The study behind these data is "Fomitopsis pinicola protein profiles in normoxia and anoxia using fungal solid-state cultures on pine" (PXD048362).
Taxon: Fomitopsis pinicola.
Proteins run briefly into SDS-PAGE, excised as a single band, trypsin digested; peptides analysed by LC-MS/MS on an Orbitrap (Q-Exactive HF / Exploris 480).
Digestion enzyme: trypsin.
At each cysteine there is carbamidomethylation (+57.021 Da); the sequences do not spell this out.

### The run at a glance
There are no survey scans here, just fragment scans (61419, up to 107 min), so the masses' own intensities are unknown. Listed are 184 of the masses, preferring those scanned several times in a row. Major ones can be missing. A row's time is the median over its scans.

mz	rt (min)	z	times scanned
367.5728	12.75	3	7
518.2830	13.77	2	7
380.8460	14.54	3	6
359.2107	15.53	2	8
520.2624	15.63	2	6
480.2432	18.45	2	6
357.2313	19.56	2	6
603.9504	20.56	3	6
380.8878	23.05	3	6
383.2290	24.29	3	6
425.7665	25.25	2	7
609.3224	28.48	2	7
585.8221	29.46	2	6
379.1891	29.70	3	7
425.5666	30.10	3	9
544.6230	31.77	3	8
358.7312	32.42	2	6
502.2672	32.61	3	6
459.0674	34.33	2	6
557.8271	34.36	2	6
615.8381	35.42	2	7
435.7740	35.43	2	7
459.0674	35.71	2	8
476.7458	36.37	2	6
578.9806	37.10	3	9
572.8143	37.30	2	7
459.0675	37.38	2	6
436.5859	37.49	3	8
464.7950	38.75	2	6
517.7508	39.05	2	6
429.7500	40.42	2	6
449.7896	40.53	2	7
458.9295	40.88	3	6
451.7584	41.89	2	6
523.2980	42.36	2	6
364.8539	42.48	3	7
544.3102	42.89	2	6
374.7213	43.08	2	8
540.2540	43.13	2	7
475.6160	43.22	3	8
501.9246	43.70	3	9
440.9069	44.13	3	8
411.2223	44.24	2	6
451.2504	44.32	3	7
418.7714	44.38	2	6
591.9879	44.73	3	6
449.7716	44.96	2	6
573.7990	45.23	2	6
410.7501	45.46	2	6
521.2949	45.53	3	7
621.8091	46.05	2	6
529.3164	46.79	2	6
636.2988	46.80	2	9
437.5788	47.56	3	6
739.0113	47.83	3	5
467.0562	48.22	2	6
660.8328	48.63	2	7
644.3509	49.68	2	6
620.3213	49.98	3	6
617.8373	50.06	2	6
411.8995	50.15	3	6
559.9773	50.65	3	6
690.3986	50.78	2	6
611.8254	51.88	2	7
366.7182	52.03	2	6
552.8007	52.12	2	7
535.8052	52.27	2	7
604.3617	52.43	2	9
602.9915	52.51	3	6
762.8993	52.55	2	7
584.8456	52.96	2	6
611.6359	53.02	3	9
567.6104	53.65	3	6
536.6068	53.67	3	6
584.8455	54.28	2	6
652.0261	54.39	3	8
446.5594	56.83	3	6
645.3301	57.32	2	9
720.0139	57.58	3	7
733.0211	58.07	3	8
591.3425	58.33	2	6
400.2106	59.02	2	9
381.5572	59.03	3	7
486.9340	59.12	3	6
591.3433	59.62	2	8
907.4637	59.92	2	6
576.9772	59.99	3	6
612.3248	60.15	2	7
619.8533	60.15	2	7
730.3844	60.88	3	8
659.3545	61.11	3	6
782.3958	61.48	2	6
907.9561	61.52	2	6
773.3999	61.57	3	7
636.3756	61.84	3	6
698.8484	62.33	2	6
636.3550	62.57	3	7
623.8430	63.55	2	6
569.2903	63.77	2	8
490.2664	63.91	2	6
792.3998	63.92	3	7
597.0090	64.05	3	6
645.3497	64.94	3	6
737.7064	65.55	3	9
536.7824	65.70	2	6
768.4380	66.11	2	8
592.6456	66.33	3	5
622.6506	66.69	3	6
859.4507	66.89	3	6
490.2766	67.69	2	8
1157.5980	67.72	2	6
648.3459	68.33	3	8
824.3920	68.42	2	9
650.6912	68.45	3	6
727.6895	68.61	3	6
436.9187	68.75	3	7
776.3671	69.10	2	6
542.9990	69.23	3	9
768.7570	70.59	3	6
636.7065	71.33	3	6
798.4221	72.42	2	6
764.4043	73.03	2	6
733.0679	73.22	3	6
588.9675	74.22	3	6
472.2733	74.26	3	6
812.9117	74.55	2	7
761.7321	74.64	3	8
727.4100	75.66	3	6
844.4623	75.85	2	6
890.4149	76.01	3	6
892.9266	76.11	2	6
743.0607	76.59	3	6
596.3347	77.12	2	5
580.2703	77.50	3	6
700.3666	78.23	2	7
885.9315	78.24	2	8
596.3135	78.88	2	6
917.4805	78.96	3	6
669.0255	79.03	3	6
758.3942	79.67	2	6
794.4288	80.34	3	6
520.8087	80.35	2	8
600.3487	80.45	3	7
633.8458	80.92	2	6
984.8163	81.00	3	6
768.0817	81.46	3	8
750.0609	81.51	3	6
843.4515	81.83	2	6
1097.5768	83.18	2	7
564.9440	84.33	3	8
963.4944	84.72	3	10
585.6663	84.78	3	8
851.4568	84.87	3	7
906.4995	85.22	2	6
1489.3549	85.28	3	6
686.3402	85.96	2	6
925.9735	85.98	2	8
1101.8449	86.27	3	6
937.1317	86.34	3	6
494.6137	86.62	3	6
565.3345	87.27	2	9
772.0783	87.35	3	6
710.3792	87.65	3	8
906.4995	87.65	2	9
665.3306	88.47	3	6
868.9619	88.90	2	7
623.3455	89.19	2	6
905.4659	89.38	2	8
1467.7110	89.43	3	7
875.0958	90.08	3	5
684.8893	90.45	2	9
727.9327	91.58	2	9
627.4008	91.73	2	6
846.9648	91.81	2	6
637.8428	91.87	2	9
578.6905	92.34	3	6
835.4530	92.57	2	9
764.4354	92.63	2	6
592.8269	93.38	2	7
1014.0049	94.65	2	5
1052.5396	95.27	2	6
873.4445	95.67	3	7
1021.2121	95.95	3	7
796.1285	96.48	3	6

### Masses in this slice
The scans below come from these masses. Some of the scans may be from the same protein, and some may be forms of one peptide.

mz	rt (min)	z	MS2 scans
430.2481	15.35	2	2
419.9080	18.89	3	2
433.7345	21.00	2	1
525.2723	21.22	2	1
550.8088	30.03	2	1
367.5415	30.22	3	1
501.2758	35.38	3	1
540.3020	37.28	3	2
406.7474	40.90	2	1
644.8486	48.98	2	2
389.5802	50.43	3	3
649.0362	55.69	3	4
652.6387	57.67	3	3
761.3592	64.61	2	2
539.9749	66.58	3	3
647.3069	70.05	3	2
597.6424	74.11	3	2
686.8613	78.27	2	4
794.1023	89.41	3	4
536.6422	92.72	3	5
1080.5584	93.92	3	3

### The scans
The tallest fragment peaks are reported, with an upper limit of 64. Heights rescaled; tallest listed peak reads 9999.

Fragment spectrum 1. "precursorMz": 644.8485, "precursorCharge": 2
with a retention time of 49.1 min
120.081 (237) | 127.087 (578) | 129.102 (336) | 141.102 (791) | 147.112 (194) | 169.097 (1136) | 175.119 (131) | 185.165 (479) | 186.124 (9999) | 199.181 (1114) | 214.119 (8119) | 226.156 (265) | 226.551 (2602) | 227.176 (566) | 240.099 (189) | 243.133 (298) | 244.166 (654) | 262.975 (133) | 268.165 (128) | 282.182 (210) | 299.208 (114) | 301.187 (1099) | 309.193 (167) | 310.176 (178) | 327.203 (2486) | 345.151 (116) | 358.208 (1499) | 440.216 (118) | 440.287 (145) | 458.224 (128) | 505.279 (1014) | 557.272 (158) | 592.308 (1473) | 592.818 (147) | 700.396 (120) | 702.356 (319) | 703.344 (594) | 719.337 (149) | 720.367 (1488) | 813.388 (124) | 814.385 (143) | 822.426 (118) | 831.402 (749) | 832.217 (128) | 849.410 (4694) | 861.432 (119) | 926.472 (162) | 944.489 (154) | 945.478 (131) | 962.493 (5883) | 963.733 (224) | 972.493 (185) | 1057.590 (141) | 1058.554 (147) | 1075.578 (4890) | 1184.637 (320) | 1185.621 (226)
Explained peaks: y1 147.112, y2 244.166, y3 301.187, y4 358.208, y5 505.279, y6 592.308, y7 720.367, y8 849.410, y9 962.493, y10 1075.578, b2 214.119, b3 327.203, b4 440.287, y1-H2O 129.102, y2-H2O 226.156, y7-H2O 702.356, y7-NH3 703.344, y8-H2O 831.402, y9-H2O 944.489, y10-NH3 1058.554, b3-H2O 309.193, b3-NH3 310.176, a2 186.124, a3 299.208, II-CO internal 199.181, II internal 227.176, IE internal 243.133, IEQS internal 458.224, imm(F) 120.081
Putative peptide: NVIIEQSFGGPK
Confidence: 99%

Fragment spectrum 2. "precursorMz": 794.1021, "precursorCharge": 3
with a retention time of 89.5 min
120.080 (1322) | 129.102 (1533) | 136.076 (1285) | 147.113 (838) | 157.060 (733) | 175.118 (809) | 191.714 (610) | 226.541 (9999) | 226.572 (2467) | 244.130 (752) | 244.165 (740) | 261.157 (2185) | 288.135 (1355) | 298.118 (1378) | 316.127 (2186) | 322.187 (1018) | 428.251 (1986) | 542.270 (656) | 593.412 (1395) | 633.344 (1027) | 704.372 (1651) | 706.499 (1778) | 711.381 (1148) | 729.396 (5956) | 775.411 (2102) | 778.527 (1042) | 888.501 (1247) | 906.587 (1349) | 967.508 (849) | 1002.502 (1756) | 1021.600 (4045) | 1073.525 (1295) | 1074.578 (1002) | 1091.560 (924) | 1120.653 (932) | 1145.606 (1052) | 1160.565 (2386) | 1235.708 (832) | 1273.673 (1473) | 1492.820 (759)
Explained peaks: y1 147.113, y2 261.157, y5 633.344, y6 704.372, y7 775.411, y8 888.501, y11 1145.606, b5 593.412, b6 706.499, b8 906.587, b9 1021.600, b10 1120.653, b11 1235.708, b13²⁺ 711.381, b14 1492.820, y1-H2O 129.102, y2-NH3 244.130, b3-H2O²⁺ 175.118
Putative peptide: RPLLIIAEDVDGEALAACLVNK
Confidence: 99%

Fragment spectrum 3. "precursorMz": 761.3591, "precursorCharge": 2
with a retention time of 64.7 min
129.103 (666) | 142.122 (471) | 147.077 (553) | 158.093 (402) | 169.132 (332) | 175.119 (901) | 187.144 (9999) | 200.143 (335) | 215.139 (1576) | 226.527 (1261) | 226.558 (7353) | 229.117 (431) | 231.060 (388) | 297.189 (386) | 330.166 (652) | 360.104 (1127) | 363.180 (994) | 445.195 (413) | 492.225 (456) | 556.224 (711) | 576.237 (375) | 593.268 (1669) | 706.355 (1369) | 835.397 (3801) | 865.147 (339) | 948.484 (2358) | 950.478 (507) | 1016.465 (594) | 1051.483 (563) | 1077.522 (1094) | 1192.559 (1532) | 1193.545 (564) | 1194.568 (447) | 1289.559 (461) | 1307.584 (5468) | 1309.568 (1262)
Explained peaks: y1 175.119, y3 363.180, y4 492.225, y5 593.268, y6 706.355, y7 835.397, y8 948.484, y9 1077.522, y10 1192.559, y11 1307.584, b2 215.139, b3 330.166, b4 445.195, y1-NH3 158.093, y5-NH3 576.237, y11-H2O 1289.559, b5-H2O 556.224, a2 187.144, ID internal 229.117, DD internal 231.060, DDE internal 360.104
Putative peptide: TIDDEIEITEGMR
Confidence: 99%

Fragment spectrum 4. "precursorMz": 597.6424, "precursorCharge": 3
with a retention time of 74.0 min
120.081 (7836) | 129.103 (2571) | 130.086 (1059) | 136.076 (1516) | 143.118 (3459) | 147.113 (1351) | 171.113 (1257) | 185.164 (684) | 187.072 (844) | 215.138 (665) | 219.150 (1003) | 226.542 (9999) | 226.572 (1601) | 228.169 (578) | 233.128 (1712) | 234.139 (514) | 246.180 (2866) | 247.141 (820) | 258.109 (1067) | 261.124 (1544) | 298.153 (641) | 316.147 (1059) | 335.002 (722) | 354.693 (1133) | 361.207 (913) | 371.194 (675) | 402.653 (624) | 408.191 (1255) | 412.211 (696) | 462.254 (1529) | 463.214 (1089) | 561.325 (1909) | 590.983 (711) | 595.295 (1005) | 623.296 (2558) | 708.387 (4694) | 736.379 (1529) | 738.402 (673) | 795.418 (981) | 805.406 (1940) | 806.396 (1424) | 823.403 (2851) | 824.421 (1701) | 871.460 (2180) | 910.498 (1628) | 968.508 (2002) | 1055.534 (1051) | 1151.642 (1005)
Explained peaks: y1 147.113, y2 246.180, y3 361.207, y4 462.254, y5 561.325, y6 708.387, y6²⁺ 354.693, y7 871.460, y8 968.508, y9 1055.534, b5 623.296, b6 736.379, b7 823.403, b7²⁺ 412.211, y1-H2O 129.103, y1-NH3 130.086, y2-H2O 228.169, b7-H2O 805.406, b7-NH3 806.396, a5 595.295, a7 795.418, FV-CO internal 219.150, PY-CO internal 233.128, FV internal 247.141, PY internal 261.124, VTD internal 316.147, PYF internal 408.191, imm(F) 120.081, imm(Y) 136.076
Putative peptide: FDRGFISPYFVTDVK
Confidence: 99%

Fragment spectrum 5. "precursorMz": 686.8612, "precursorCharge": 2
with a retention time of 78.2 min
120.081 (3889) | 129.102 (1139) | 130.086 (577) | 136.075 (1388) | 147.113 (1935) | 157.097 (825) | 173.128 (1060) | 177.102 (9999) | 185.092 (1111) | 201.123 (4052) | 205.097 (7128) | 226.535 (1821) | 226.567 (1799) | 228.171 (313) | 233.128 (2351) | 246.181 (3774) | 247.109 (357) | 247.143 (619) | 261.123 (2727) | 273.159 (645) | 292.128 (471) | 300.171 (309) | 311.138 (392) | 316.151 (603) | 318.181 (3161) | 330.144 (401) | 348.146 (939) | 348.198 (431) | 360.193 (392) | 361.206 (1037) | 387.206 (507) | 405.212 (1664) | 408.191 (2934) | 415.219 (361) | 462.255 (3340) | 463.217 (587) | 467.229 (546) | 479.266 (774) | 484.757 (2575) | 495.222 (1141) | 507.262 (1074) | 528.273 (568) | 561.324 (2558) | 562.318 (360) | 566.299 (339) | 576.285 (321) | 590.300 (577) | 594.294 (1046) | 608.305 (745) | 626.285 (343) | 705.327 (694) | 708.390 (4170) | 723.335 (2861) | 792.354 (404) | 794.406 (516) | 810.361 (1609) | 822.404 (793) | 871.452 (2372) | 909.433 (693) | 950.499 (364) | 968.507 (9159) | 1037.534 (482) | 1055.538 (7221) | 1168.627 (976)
Relative to scan 4, the neutral mass is about 418.20 Da lighter. Shared peaks include that scan's y2, y3, y4, y5, y6, y7, y8 and y9. Shifted by that mass: scan 4's b5 to 205.097 (b2 here), b6 to 318.181 (b3 here), b7 to 405.212 (b4 here).
Explained peaks: y1 147.113, y2 246.181, y3 361.206, y4 462.255, y5 561.324, y6 708.390, y7 871.452, y8 968.507, y8²⁺ 484.757, y9 1055.538, y9²⁺ 528.273, y10 1168.627, b2 205.097, b3 318.181, b4 405.212, y1-H2O 129.102, y1-NH3 130.086, y2-H2O 228.171, y8-H2O 950.499, y9-H2O 1037.534, b3-H2O 300.171, b4-H2O 387.206, a2 177.102, SP-CO internal 157.097, IS-CO internal 173.128, SP internal 185.092, IS internal 201.123, PY-CO internal 233.128, FV internal 247.143, PY internal 261.123, YF internal 311.138, VTD internal 316.151, PYF internal 408.191, VTDV internal 415.219, FVTD internal 463.217, SPYF internal 495.222, PYFV internal 507.262, PYFVT internal 608.305, PYFVTD internal 723.335, imm(F) 120.081, imm(Y) 136.075
Putative peptide: GFISPYFVTDVK
Confidence: 99%

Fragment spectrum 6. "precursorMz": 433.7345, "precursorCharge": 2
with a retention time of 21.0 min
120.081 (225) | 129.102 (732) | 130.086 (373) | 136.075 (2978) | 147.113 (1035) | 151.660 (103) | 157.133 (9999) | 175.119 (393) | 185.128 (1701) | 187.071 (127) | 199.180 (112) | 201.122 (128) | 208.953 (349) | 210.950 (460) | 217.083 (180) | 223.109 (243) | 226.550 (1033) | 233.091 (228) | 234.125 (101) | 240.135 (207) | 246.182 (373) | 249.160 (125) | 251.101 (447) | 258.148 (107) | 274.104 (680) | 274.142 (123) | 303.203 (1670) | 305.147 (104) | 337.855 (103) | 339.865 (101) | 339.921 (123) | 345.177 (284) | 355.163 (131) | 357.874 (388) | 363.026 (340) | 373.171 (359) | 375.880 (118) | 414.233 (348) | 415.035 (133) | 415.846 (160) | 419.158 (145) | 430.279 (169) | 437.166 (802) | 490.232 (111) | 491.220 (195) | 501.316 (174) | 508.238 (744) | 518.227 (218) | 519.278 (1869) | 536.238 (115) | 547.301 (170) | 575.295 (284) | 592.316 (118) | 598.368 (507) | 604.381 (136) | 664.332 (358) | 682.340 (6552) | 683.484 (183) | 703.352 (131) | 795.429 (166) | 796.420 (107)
Explained peaks: y1 147.113, y2 246.182, y3 303.203, y5 519.278, y6 682.340, y7 795.429, b2 185.128, y1-H2O 129.102, y1-NH3 130.086, y4-H2O 414.233, y6-H2O 664.332, a2 157.133, EG internal 187.071, SE internal 217.083, YS-CO internal 223.109, YS-H2O internal 233.091, YS internal 251.101, SEG internal 274.104, SEGV internal 373.171, YSEG internal 437.166, imm(Y) 136.075
Putative peptide: AIYSEGVK
Confidence: 99%
Likely interfering peptide: ARPSYQPAAIAR/3 at m/z 434.24, with y1 175.119, y4 430.279, y5 501.316, b5 575.295, y6 598.368, b6 703.352

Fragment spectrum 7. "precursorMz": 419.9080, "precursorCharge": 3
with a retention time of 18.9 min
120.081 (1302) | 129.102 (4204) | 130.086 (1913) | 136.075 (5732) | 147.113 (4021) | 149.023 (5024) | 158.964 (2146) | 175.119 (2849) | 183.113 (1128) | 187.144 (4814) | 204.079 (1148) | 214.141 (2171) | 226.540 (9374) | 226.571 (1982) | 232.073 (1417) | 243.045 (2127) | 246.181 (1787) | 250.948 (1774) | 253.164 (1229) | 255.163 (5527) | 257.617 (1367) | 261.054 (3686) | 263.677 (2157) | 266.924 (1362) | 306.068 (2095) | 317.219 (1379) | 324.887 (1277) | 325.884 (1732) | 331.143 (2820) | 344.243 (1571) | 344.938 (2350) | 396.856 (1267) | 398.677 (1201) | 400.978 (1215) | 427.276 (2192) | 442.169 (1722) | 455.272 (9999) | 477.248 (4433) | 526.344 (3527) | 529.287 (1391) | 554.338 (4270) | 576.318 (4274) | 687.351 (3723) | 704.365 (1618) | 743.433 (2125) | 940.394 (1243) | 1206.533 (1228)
Explained peaks: y1 147.113, y2 246.181, y3 317.219, y4 477.248, y5 576.318, b4 455.272, b5 554.338, y1-H2O 129.102, y1-NH3 130.086, y6-NH3 687.351, b2-NH3 253.164, a4 427.276, a5 526.344, VCA internal 331.143
Putative peptide: LRGQVQVCAVK
Confidence: 99%

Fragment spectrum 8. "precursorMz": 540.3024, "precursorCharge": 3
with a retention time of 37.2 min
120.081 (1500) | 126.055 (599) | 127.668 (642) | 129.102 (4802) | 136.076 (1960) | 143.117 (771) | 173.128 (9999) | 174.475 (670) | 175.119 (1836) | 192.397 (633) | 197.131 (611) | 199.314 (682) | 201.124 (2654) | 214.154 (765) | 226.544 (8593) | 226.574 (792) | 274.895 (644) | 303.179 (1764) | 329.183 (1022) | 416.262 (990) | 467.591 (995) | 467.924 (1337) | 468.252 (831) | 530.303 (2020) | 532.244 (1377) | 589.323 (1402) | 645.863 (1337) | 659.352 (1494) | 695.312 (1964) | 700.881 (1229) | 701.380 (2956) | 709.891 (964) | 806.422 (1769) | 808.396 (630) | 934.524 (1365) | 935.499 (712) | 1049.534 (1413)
Explained peaks: y1 175.119, y3 303.179, y4 416.262, y5 530.303, y6 659.352, y7 806.422, y8 934.524, y9 1049.534, y10²⁺ 589.323, y11²⁺ 645.863, y12²⁺ 709.891, b2 201.124, b3 329.183, y12-H2O²⁺ 700.881, y12-NH3²⁺ 701.380, a2 173.128, imm(F) 120.081
Putative peptide: SIQLKDKFENLGAR
Confidence: 99%

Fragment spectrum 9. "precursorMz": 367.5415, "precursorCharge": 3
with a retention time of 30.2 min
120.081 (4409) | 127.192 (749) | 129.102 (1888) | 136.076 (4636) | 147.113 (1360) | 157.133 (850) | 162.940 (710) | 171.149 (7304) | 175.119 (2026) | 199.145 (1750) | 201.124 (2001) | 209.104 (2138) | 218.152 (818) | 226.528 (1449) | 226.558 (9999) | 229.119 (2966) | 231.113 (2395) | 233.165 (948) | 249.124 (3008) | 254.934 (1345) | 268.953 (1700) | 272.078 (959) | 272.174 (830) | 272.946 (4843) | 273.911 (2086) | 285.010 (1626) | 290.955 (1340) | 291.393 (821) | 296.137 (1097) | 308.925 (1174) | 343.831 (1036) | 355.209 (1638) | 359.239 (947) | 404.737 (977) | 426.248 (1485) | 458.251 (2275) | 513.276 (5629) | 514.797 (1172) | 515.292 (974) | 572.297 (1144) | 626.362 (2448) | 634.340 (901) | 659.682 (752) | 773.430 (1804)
Explained peaks: y1 147.113, y2 218.152, y3 355.209, y4 426.248, y5 513.276, y6 626.362, y7 773.430, b2 199.145, y1-H2O 129.102, y2-NH3 201.124, a2 171.149, SAH internal 296.137, imm(F) 120.081
Putative peptide: VVEFLSAHAK
Confidence: 99%

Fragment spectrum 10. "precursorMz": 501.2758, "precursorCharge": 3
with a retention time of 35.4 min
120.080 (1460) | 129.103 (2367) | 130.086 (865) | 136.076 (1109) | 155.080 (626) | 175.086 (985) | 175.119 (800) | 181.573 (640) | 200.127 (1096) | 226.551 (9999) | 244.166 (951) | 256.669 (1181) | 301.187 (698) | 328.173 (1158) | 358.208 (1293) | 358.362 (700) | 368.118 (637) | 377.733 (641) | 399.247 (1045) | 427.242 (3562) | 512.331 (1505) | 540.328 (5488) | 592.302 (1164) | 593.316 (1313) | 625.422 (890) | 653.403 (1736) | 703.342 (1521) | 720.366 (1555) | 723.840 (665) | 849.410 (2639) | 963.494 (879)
Against scan 1, the neutral mass is about 213.12 Da heavier. Shared peaks include that scan's y2, y3, y4, y6, y7 and y8. Shifted by that mass: that scan's b2 to 427.242 (b4 here), b3 to 540.328 (b5 here), b4 to 653.403 (b6 here).
Explained peaks: y2 244.166, y3 301.187, y4 358.208, y6 592.302, y7 720.366, y8 849.410, b3 328.173, b4 427.242, b5 540.328, b6 653.403, y1-H2O 129.103, y1-NH3 130.086, y7-NH3 703.342, a4 399.247, a5 512.331, GP internal 155.080, imm(F) 120.080
Putative peptide: GRNVIIEQSFGGPK
Confidence: 99%

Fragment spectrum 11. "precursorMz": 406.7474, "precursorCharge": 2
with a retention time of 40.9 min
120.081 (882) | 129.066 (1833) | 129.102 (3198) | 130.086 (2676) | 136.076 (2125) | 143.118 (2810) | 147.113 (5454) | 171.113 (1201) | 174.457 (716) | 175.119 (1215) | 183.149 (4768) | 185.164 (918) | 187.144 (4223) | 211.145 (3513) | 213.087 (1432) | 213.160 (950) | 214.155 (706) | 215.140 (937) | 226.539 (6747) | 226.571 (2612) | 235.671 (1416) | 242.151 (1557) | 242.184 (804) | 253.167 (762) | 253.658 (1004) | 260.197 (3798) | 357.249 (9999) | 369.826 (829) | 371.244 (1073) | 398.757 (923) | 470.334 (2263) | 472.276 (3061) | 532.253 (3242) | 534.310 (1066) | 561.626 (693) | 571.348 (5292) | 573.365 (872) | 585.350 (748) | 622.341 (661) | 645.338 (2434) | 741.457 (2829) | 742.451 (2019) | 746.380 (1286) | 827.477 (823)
Explained peaks: y1 147.113, y2 260.197, y3 357.249, y4 472.276, y5 571.348, y7 741.457, b2 129.066, b3 242.151, y1-H2O 129.102, y1-NH3 130.086, y2-H2O 242.184, a3 214.155
Putative peptide: AGIVDPLK
Confidence: 99%

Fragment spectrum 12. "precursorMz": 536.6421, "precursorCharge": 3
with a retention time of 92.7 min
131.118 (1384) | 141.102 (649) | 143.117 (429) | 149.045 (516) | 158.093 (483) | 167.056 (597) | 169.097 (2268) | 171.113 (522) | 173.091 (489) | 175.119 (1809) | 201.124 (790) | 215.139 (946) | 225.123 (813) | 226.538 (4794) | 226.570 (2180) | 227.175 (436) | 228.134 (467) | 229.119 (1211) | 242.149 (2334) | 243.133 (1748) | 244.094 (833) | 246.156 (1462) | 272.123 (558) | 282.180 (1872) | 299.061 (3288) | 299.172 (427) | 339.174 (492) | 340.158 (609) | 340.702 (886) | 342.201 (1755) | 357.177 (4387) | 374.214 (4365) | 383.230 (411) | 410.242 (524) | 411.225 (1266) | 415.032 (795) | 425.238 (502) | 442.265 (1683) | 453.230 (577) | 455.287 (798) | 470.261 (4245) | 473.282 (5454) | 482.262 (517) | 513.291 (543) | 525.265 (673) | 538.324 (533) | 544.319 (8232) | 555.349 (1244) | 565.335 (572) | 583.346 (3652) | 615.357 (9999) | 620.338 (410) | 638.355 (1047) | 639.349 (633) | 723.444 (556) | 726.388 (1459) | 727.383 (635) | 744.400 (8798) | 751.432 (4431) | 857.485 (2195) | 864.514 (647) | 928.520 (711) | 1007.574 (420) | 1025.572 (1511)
Explained peaks: y1 175.119, y2 246.156, y3 374.214, y4 473.282, y5 544.319, y6 615.357, y7 744.400, y8 857.485, y9 928.520, y10 1025.572, y10²⁺ 513.291, b2 242.149, b3 357.177, b4 470.261, b5 583.346, b7 751.432, b8 864.514, y1-NH3 158.093, y7-H2O 726.388, b2-NH3 225.123, b4-NH3 453.230, b5-H2O 565.335, a4 442.265, a5 555.349, a7 723.444, PA-CO internal 141.102, AV-CO internal 143.117, PA internal 169.097, AV internal 171.113, DI-CO internal 201.124, LE-CO internal 215.139, IL internal 227.175, VQ internal 228.134, DI internal 229.119, LE internal 243.133, QD internal 244.094, EAA internal 272.123, LPA internal 282.180, AVQ internal 299.172, DIL internal 342.201, PALE internal 411.225, PALEA internal 482.262
Putative peptide: LQDILPALEAAVQAR
Confidence: 99%

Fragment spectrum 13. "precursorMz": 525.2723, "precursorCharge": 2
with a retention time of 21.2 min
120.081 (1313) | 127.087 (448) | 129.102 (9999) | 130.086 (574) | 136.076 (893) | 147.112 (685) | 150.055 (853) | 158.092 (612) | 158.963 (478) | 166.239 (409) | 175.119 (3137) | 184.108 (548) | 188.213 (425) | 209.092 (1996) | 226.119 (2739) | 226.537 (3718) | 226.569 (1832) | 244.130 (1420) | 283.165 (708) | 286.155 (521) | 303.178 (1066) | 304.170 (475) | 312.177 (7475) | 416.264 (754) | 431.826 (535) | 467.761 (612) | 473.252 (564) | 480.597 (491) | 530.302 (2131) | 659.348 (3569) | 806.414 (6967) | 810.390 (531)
Compared with scan 8, the neutral mass is about 569.36 Da lighter. The peaks in common include that scan's y1, y3, y4, y5, y6 and y7.
Explained peaks: y1 175.119, y3 303.178, y4 416.264, y5 530.302, y6 659.348, y7 806.414, y8²⁺ 467.761, b2 244.130, y1-NH3 158.092, y3-NH3 286.155, b2-H2O 226.119, imm(F) 120.081
Putative peptide: DKFENLGAR
Confidence: 99%

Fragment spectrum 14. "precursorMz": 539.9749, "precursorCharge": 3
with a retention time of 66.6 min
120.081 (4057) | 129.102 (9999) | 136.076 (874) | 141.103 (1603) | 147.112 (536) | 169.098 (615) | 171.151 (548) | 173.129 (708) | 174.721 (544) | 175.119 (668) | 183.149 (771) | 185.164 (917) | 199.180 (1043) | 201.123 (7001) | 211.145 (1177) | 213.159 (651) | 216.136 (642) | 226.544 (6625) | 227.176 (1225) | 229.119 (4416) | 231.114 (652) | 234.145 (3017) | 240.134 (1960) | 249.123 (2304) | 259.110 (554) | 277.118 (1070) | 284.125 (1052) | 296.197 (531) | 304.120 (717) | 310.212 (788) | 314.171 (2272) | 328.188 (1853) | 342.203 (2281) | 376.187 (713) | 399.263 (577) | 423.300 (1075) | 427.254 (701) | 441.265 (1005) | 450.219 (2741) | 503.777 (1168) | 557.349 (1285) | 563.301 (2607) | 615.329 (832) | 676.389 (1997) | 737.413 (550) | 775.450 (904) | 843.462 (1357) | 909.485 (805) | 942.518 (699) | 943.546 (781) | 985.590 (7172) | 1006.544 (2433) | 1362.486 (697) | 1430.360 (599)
Explained peaks: y1 147.112, y2 234.145, y4 450.219, y5 563.301, y6 676.389, y7 775.450, y9 985.590, y10²⁺ 557.349, b2 229.119, b3 376.187, b7 843.462, b8 942.518, y1-H2O 129.102, y2-H2O 216.136, a2 201.123, PL-CO internal 183.149, LV-CO internal 185.164, LL-CO internal 199.180, PL internal 211.145, LV internal 213.159, LL internal 227.176, EF-CO internal 249.123, EF-H2O internal 259.110, EF internal 277.118, PLV internal 310.212, imm(F) 120.081
Putative peptide: VEFEKPLVLLSESK
Confidence: 99%

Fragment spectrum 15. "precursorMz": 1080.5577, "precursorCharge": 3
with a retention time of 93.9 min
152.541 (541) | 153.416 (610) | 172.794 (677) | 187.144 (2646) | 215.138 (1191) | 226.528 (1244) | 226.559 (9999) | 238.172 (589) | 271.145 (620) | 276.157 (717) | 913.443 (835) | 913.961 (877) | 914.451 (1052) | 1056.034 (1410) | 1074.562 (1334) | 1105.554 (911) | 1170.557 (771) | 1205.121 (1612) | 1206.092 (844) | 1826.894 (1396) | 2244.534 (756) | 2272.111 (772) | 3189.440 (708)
Explained peaks: y2 276.157, y10 1074.562, y18²⁺ 913.443, y21²⁺ 1056.034, y22²⁺ 1105.554, y24²⁺ 1205.121, b2 215.138, a2 187.144
Putative peptide: TITTTAEIAQVATISANGDAHVGNLIAQAMEK
Confidence: 60%

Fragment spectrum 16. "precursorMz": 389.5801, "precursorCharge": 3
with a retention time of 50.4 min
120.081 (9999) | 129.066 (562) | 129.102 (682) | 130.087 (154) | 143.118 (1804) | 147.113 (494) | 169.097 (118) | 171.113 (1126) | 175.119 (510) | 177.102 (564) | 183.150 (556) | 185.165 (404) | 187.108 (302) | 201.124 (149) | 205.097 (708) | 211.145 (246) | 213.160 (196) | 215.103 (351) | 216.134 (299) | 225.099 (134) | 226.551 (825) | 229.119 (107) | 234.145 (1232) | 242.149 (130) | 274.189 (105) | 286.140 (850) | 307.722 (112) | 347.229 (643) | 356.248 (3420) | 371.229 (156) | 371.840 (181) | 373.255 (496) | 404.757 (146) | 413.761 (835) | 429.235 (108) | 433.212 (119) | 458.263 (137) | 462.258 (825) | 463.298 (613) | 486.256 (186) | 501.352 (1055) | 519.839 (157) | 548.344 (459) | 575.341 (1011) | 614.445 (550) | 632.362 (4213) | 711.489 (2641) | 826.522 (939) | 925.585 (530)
Against scan 11, this peptide measures about 354.24 Da heavier. The peaks in common include scan 11's b2 and b3. Shifted by that mass: that scan's y1 to 501.352 (y4 here), y2 to 614.445 (y5 here), y3 to 711.489 (y6 here), y4 to 826.522 (y7 here), y5 to 925.585 (y8 here).
Explained peaks: y1 175.119, y2 274.189, y3 373.255, y4 501.352, y5 614.445, y5²⁺ 307.722, y6 711.489, y6²⁺ 356.248, y7 826.522, y7²⁺ 413.761, y8 925.585, y8²⁺ 463.298, y9²⁺ 519.839, y10²⁺ 548.344, b2 129.066, b3 242.149, y7-H2O²⁺ 404.757
Putative peptide: AGIVDPLKVVR
Confidence: 99%

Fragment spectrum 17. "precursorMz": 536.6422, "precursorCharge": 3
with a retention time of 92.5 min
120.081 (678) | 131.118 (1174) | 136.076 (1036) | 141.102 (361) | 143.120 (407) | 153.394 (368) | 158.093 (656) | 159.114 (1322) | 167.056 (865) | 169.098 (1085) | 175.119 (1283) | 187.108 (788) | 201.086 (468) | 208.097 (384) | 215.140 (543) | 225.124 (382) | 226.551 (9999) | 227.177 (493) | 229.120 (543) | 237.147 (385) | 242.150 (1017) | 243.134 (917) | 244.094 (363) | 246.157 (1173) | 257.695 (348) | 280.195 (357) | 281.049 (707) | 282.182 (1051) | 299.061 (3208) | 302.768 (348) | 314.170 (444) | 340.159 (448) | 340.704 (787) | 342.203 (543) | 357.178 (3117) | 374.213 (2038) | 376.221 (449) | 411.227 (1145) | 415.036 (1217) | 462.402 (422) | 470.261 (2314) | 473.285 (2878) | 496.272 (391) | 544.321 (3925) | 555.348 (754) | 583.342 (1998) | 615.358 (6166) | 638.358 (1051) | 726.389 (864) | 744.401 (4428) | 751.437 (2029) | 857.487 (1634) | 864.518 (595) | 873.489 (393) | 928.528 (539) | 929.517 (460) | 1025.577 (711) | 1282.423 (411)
Same precursor as scan 12 and at about the same time. Shared peaks include that scan's y3, y4, y5, y6, y7, y8, y9 and y10.
Explained peaks: y1 175.119, y2 246.157, y3 374.213, y4 473.285, y4²⁺ 237.147, y5 544.321, y6 615.358, y7 744.401, y8 857.487, y9 928.528, y10 1025.577, b2 242.150, b3 357.178, b4 470.261, b5 583.342, b7 751.437, b8 864.518, y1-NH3 158.093, y7-H2O 726.389, b2-NH3 225.124, a5 555.348, PA-CO internal 141.102, PA internal 169.098, EA internal 201.086, LE-CO internal 215.140, IL internal 227.177, DI internal 229.120, LE internal 243.134, QD internal 244.094, LPA internal 282.182, ALE internal 314.170, DIL internal 342.203, PALE internal 411.227
Putative peptide: LQDILPALEAAVQAR
Confidence: 99%

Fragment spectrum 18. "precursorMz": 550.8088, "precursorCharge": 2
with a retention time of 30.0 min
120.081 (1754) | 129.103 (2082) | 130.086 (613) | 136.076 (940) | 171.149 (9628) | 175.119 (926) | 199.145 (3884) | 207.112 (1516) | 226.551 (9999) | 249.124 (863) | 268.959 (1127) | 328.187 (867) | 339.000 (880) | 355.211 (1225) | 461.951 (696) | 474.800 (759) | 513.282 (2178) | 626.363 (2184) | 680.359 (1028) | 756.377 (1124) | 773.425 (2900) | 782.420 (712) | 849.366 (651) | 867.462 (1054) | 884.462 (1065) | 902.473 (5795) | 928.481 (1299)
The same neutral mass as scan 9, at another charge and at about the same time. Recurring here: scan 9's b2, y3, y5, y6 and y7.
Explained peaks: y3 355.211, y5 513.282, y6 626.363, y7 773.425, y8 902.473, b2 199.145, b3 328.187, y1-H2O 129.103, y1-NH3 130.086, y8-H2O 884.462, a2 171.149, imm(F) 120.081
Putative peptide: VVEFLSAHAK
Confidence: 99%

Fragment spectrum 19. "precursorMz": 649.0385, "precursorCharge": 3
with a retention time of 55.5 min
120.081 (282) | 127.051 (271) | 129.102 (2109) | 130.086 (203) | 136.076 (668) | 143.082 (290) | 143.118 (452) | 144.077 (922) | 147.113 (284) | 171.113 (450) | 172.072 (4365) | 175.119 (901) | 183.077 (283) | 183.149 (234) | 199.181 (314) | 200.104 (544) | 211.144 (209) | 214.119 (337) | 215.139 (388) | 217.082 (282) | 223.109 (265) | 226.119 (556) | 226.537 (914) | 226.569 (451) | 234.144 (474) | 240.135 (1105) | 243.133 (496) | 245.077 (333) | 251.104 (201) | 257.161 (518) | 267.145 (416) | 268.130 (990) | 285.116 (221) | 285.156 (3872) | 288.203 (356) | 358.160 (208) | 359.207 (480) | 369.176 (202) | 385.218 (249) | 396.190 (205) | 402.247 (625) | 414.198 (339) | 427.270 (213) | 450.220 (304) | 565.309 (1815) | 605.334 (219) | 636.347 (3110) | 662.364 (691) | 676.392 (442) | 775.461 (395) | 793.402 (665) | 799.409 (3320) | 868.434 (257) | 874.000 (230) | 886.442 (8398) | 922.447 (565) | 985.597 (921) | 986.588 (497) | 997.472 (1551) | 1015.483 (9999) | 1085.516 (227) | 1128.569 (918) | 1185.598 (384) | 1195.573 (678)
Against scan 14, the neutral mass is about 327.19 Da heavier. Shared peaks include scan 14's y1, y2, y4, y6, y7 and y9.
Explained peaks: y1 147.113, y2 234.144, y4 450.220, y6 676.392, y7 775.461, y9 985.597, b2 200.104, b4 427.270, y1-H2O 129.102, y1-NH3 130.086, b2-NH3 183.077, imm(F) 120.081
Putative peptide: AQKVEFEKPLVLLSESK
Confidence: 90%

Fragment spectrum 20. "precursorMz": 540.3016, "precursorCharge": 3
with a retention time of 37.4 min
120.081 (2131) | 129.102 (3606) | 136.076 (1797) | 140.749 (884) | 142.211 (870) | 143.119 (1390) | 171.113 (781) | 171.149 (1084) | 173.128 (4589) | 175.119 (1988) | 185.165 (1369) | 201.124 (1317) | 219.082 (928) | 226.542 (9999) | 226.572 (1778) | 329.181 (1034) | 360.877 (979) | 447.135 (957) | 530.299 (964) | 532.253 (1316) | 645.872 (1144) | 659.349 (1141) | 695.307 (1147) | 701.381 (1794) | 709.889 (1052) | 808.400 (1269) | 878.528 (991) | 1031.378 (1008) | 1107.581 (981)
The same precursor as scan 8 and at about the same time. Recurring here: scan 8's b2, b3, y1, y5, y6, y11²⁺ and y12²⁺.
Explained peaks: y1 175.119, y5 530.299, y6 659.349, y11²⁺ 645.872, y12²⁺ 709.889, b2 201.124, b3 329.181, y12-NH3²⁺ 701.381, a2 173.128, imm(F) 120.081
Putative peptide: SIQLKDKFENLGAR
Confidence: 90%

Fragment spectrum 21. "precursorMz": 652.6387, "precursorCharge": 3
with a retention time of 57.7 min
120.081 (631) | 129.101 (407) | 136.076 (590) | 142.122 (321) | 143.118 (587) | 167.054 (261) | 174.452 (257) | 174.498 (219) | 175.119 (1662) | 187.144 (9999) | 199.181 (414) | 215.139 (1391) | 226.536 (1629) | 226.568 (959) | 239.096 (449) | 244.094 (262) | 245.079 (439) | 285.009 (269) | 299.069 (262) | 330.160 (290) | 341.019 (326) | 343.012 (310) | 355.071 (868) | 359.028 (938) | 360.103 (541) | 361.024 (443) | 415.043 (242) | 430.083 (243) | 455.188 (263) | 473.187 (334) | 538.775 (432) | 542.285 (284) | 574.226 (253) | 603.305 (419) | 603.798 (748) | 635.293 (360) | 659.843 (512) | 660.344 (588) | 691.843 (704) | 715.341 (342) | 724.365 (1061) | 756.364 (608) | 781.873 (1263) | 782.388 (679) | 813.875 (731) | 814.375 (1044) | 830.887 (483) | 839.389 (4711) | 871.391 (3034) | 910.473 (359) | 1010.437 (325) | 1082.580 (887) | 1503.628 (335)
Against scan 3, this peptide measures about 434.19 Da heavier. The peaks in common include scan 3's b2, b3 and y1.
Explained peaks: y1 175.119, y10²⁺ 635.293, y11²⁺ 691.843, y12²⁺ 756.364, y13²⁺ 813.875, y14²⁺ 871.391, b2 215.139, b3 330.160, b5 574.226, y8-NH3 1010.437, y11-CH4SO²⁺ 659.843, y12-CH4SO²⁺ 724.365, y13-CH4SO²⁺ 781.873, y14-CH4SO²⁺ 839.389, a2 187.144, DE internal 245.079, DDE internal 360.103, IDDE internal 473.187, imm(F) 120.081, y11-CH4SO²⁺ isotope 660.344, y13²⁺ isotope 814.375
Putative peptide: TIDDEIEITEGM(ox)RFDR
Confidence: 90%

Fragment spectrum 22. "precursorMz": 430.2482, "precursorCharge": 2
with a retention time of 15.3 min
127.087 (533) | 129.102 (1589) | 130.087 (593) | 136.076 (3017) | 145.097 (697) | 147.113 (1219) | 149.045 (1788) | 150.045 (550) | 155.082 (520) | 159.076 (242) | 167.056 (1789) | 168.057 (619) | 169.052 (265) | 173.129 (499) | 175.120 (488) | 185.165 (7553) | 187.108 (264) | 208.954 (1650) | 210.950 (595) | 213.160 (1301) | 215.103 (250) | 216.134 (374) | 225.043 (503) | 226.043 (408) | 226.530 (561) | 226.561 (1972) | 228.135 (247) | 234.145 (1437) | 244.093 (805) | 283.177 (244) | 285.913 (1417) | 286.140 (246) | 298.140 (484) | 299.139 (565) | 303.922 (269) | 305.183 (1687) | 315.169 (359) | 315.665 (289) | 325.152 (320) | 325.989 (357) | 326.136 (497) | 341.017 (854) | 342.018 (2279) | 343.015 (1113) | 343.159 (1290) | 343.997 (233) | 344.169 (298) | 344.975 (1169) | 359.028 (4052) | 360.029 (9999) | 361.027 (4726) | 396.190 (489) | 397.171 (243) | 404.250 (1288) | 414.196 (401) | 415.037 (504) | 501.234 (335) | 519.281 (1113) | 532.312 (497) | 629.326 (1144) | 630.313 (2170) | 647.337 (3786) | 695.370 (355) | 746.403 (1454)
Explained peaks: y1 147.113, y2 234.145, y3 305.183, y4 404.250, y5 519.281, y6 647.337, y7 746.403, b2 213.160, y1-H2O 129.102, y1-NH3 130.087, y2-H2O 216.134, y6-H2O 629.326, y6-NH3 630.313, y6-H2O²⁺ 315.169, b7-H2O 695.370, a2 185.165, DVA internal 286.140, VQD internal 343.159, QDVA internal 414.196
Putative peptide: LVQDVASK
Confidence: 99%

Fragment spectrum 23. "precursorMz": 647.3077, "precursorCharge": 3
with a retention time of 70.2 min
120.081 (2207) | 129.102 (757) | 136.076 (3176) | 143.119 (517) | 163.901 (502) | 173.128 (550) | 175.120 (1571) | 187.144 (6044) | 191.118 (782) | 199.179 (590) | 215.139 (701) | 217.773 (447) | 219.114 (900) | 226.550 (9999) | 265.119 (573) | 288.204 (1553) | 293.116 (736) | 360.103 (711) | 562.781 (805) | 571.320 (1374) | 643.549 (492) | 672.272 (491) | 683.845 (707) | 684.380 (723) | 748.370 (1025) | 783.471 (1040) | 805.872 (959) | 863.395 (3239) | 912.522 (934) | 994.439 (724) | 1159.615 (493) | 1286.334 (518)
Against scan 21, this peptide measures about 15.99 Da lighter. Recurring here: scan 21's b2 and y1. Moved by the same mass, divided by the ion's charge: that scan's y11²⁺ to 683.845, y12²⁺ to 748.370, y13²⁺ to 805.872, y14²⁺ to 863.395.
Explained peaks: y1 175.120, y3²⁺ 219.114, y9²⁺ 562.781, y11²⁺ 683.845, y12²⁺ 748.370, y13²⁺ 805.872, y14²⁺ 863.395, b2 215.139, y8-NH3 994.439, a2 187.144, DDE internal 360.103, imm(F) 120.081
Putative peptide: TIDDEIEITEGMRFDR
Confidence: 90%

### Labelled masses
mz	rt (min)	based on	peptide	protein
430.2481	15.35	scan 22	LVQDVASK	Chaperonin GroL (S8DXD9)
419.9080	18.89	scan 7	LRGQVQVCAVK	Chaperonin GroL (S8DXD9)
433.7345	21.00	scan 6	AIYSEGVK	Chaperonin GroL (S8DXD9)
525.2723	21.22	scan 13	DKFENLGAR	Chaperonin GroL (S8DXD9)
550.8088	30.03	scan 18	VVEFLSAHAK	Chaperonin GroL (S8DXD9)
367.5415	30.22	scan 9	VVEFLSAHAK	Chaperonin GroL (S8DXD9)
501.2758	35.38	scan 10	GRNVIIEQSFGGPK	Chaperonin GroL (S8DXD9)
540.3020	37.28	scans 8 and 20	SIQLKDKFENLGAR	Chaperonin GroL (S8DXD9)
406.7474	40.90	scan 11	AGIVDPLK	Chaperonin GroL (S8DXD9)
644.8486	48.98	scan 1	NVIIEQSFGGPK	Chaperonin GroL (S8DXD9)
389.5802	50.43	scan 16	AGIVDPLKVVR	Chaperonin GroL (S8DXD9)
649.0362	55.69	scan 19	AQKVEFEKPLVLLSESK	Chaperonin GroL (S8DXD9)
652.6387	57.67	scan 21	TIDDEIEITEGM(ox)RFDR	Chaperonin GroL (S8DXD9)
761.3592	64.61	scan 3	TIDDEIEITEGMR	Chaperonin GroL (S8DXD9)
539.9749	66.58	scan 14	VEFEKPLVLLSESK	Chaperonin GroL (S8DXD9)
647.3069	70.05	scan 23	TIDDEIEITEGMRFDR	Chaperonin GroL (S8DXD9)
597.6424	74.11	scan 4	FDRGFISPYFVTDVK	Chaperonin GroL (S8DXD9)
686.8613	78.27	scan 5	GFISPYFVTDVK	Chaperonin GroL (S8DXD9)
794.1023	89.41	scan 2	RPLLIIAEDVDGEALAACLVNK	Chaperonin GroL (S8DXD9)
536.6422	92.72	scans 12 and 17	LQDILPALEAAVQAR	Chaperonin GroL (S8DXD9)
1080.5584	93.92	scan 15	TITTTAEIAQVATISANGDAHVGNLIAQAMEK (uncertain)	Chaperonin GroL (S8DXD9), if the peptide is right

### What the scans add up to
- Scans 1, 2, 3, 4, 5, 6, 7, 8, 9, 10, 11, 12, 13, 14, 16, 17, 18, 19, 20, 21, 22 and 23: 18 peptides of Chaperonin GroL (FOMPIDRAFT_1025637, S8DXD9, Fomitopsis schrenkii). These scans cover residues 61-74, 85-106, 124-131, 153-162, 208-252, 256-303 and 528-538 of its 585 residues. Scan 15 may belong here too.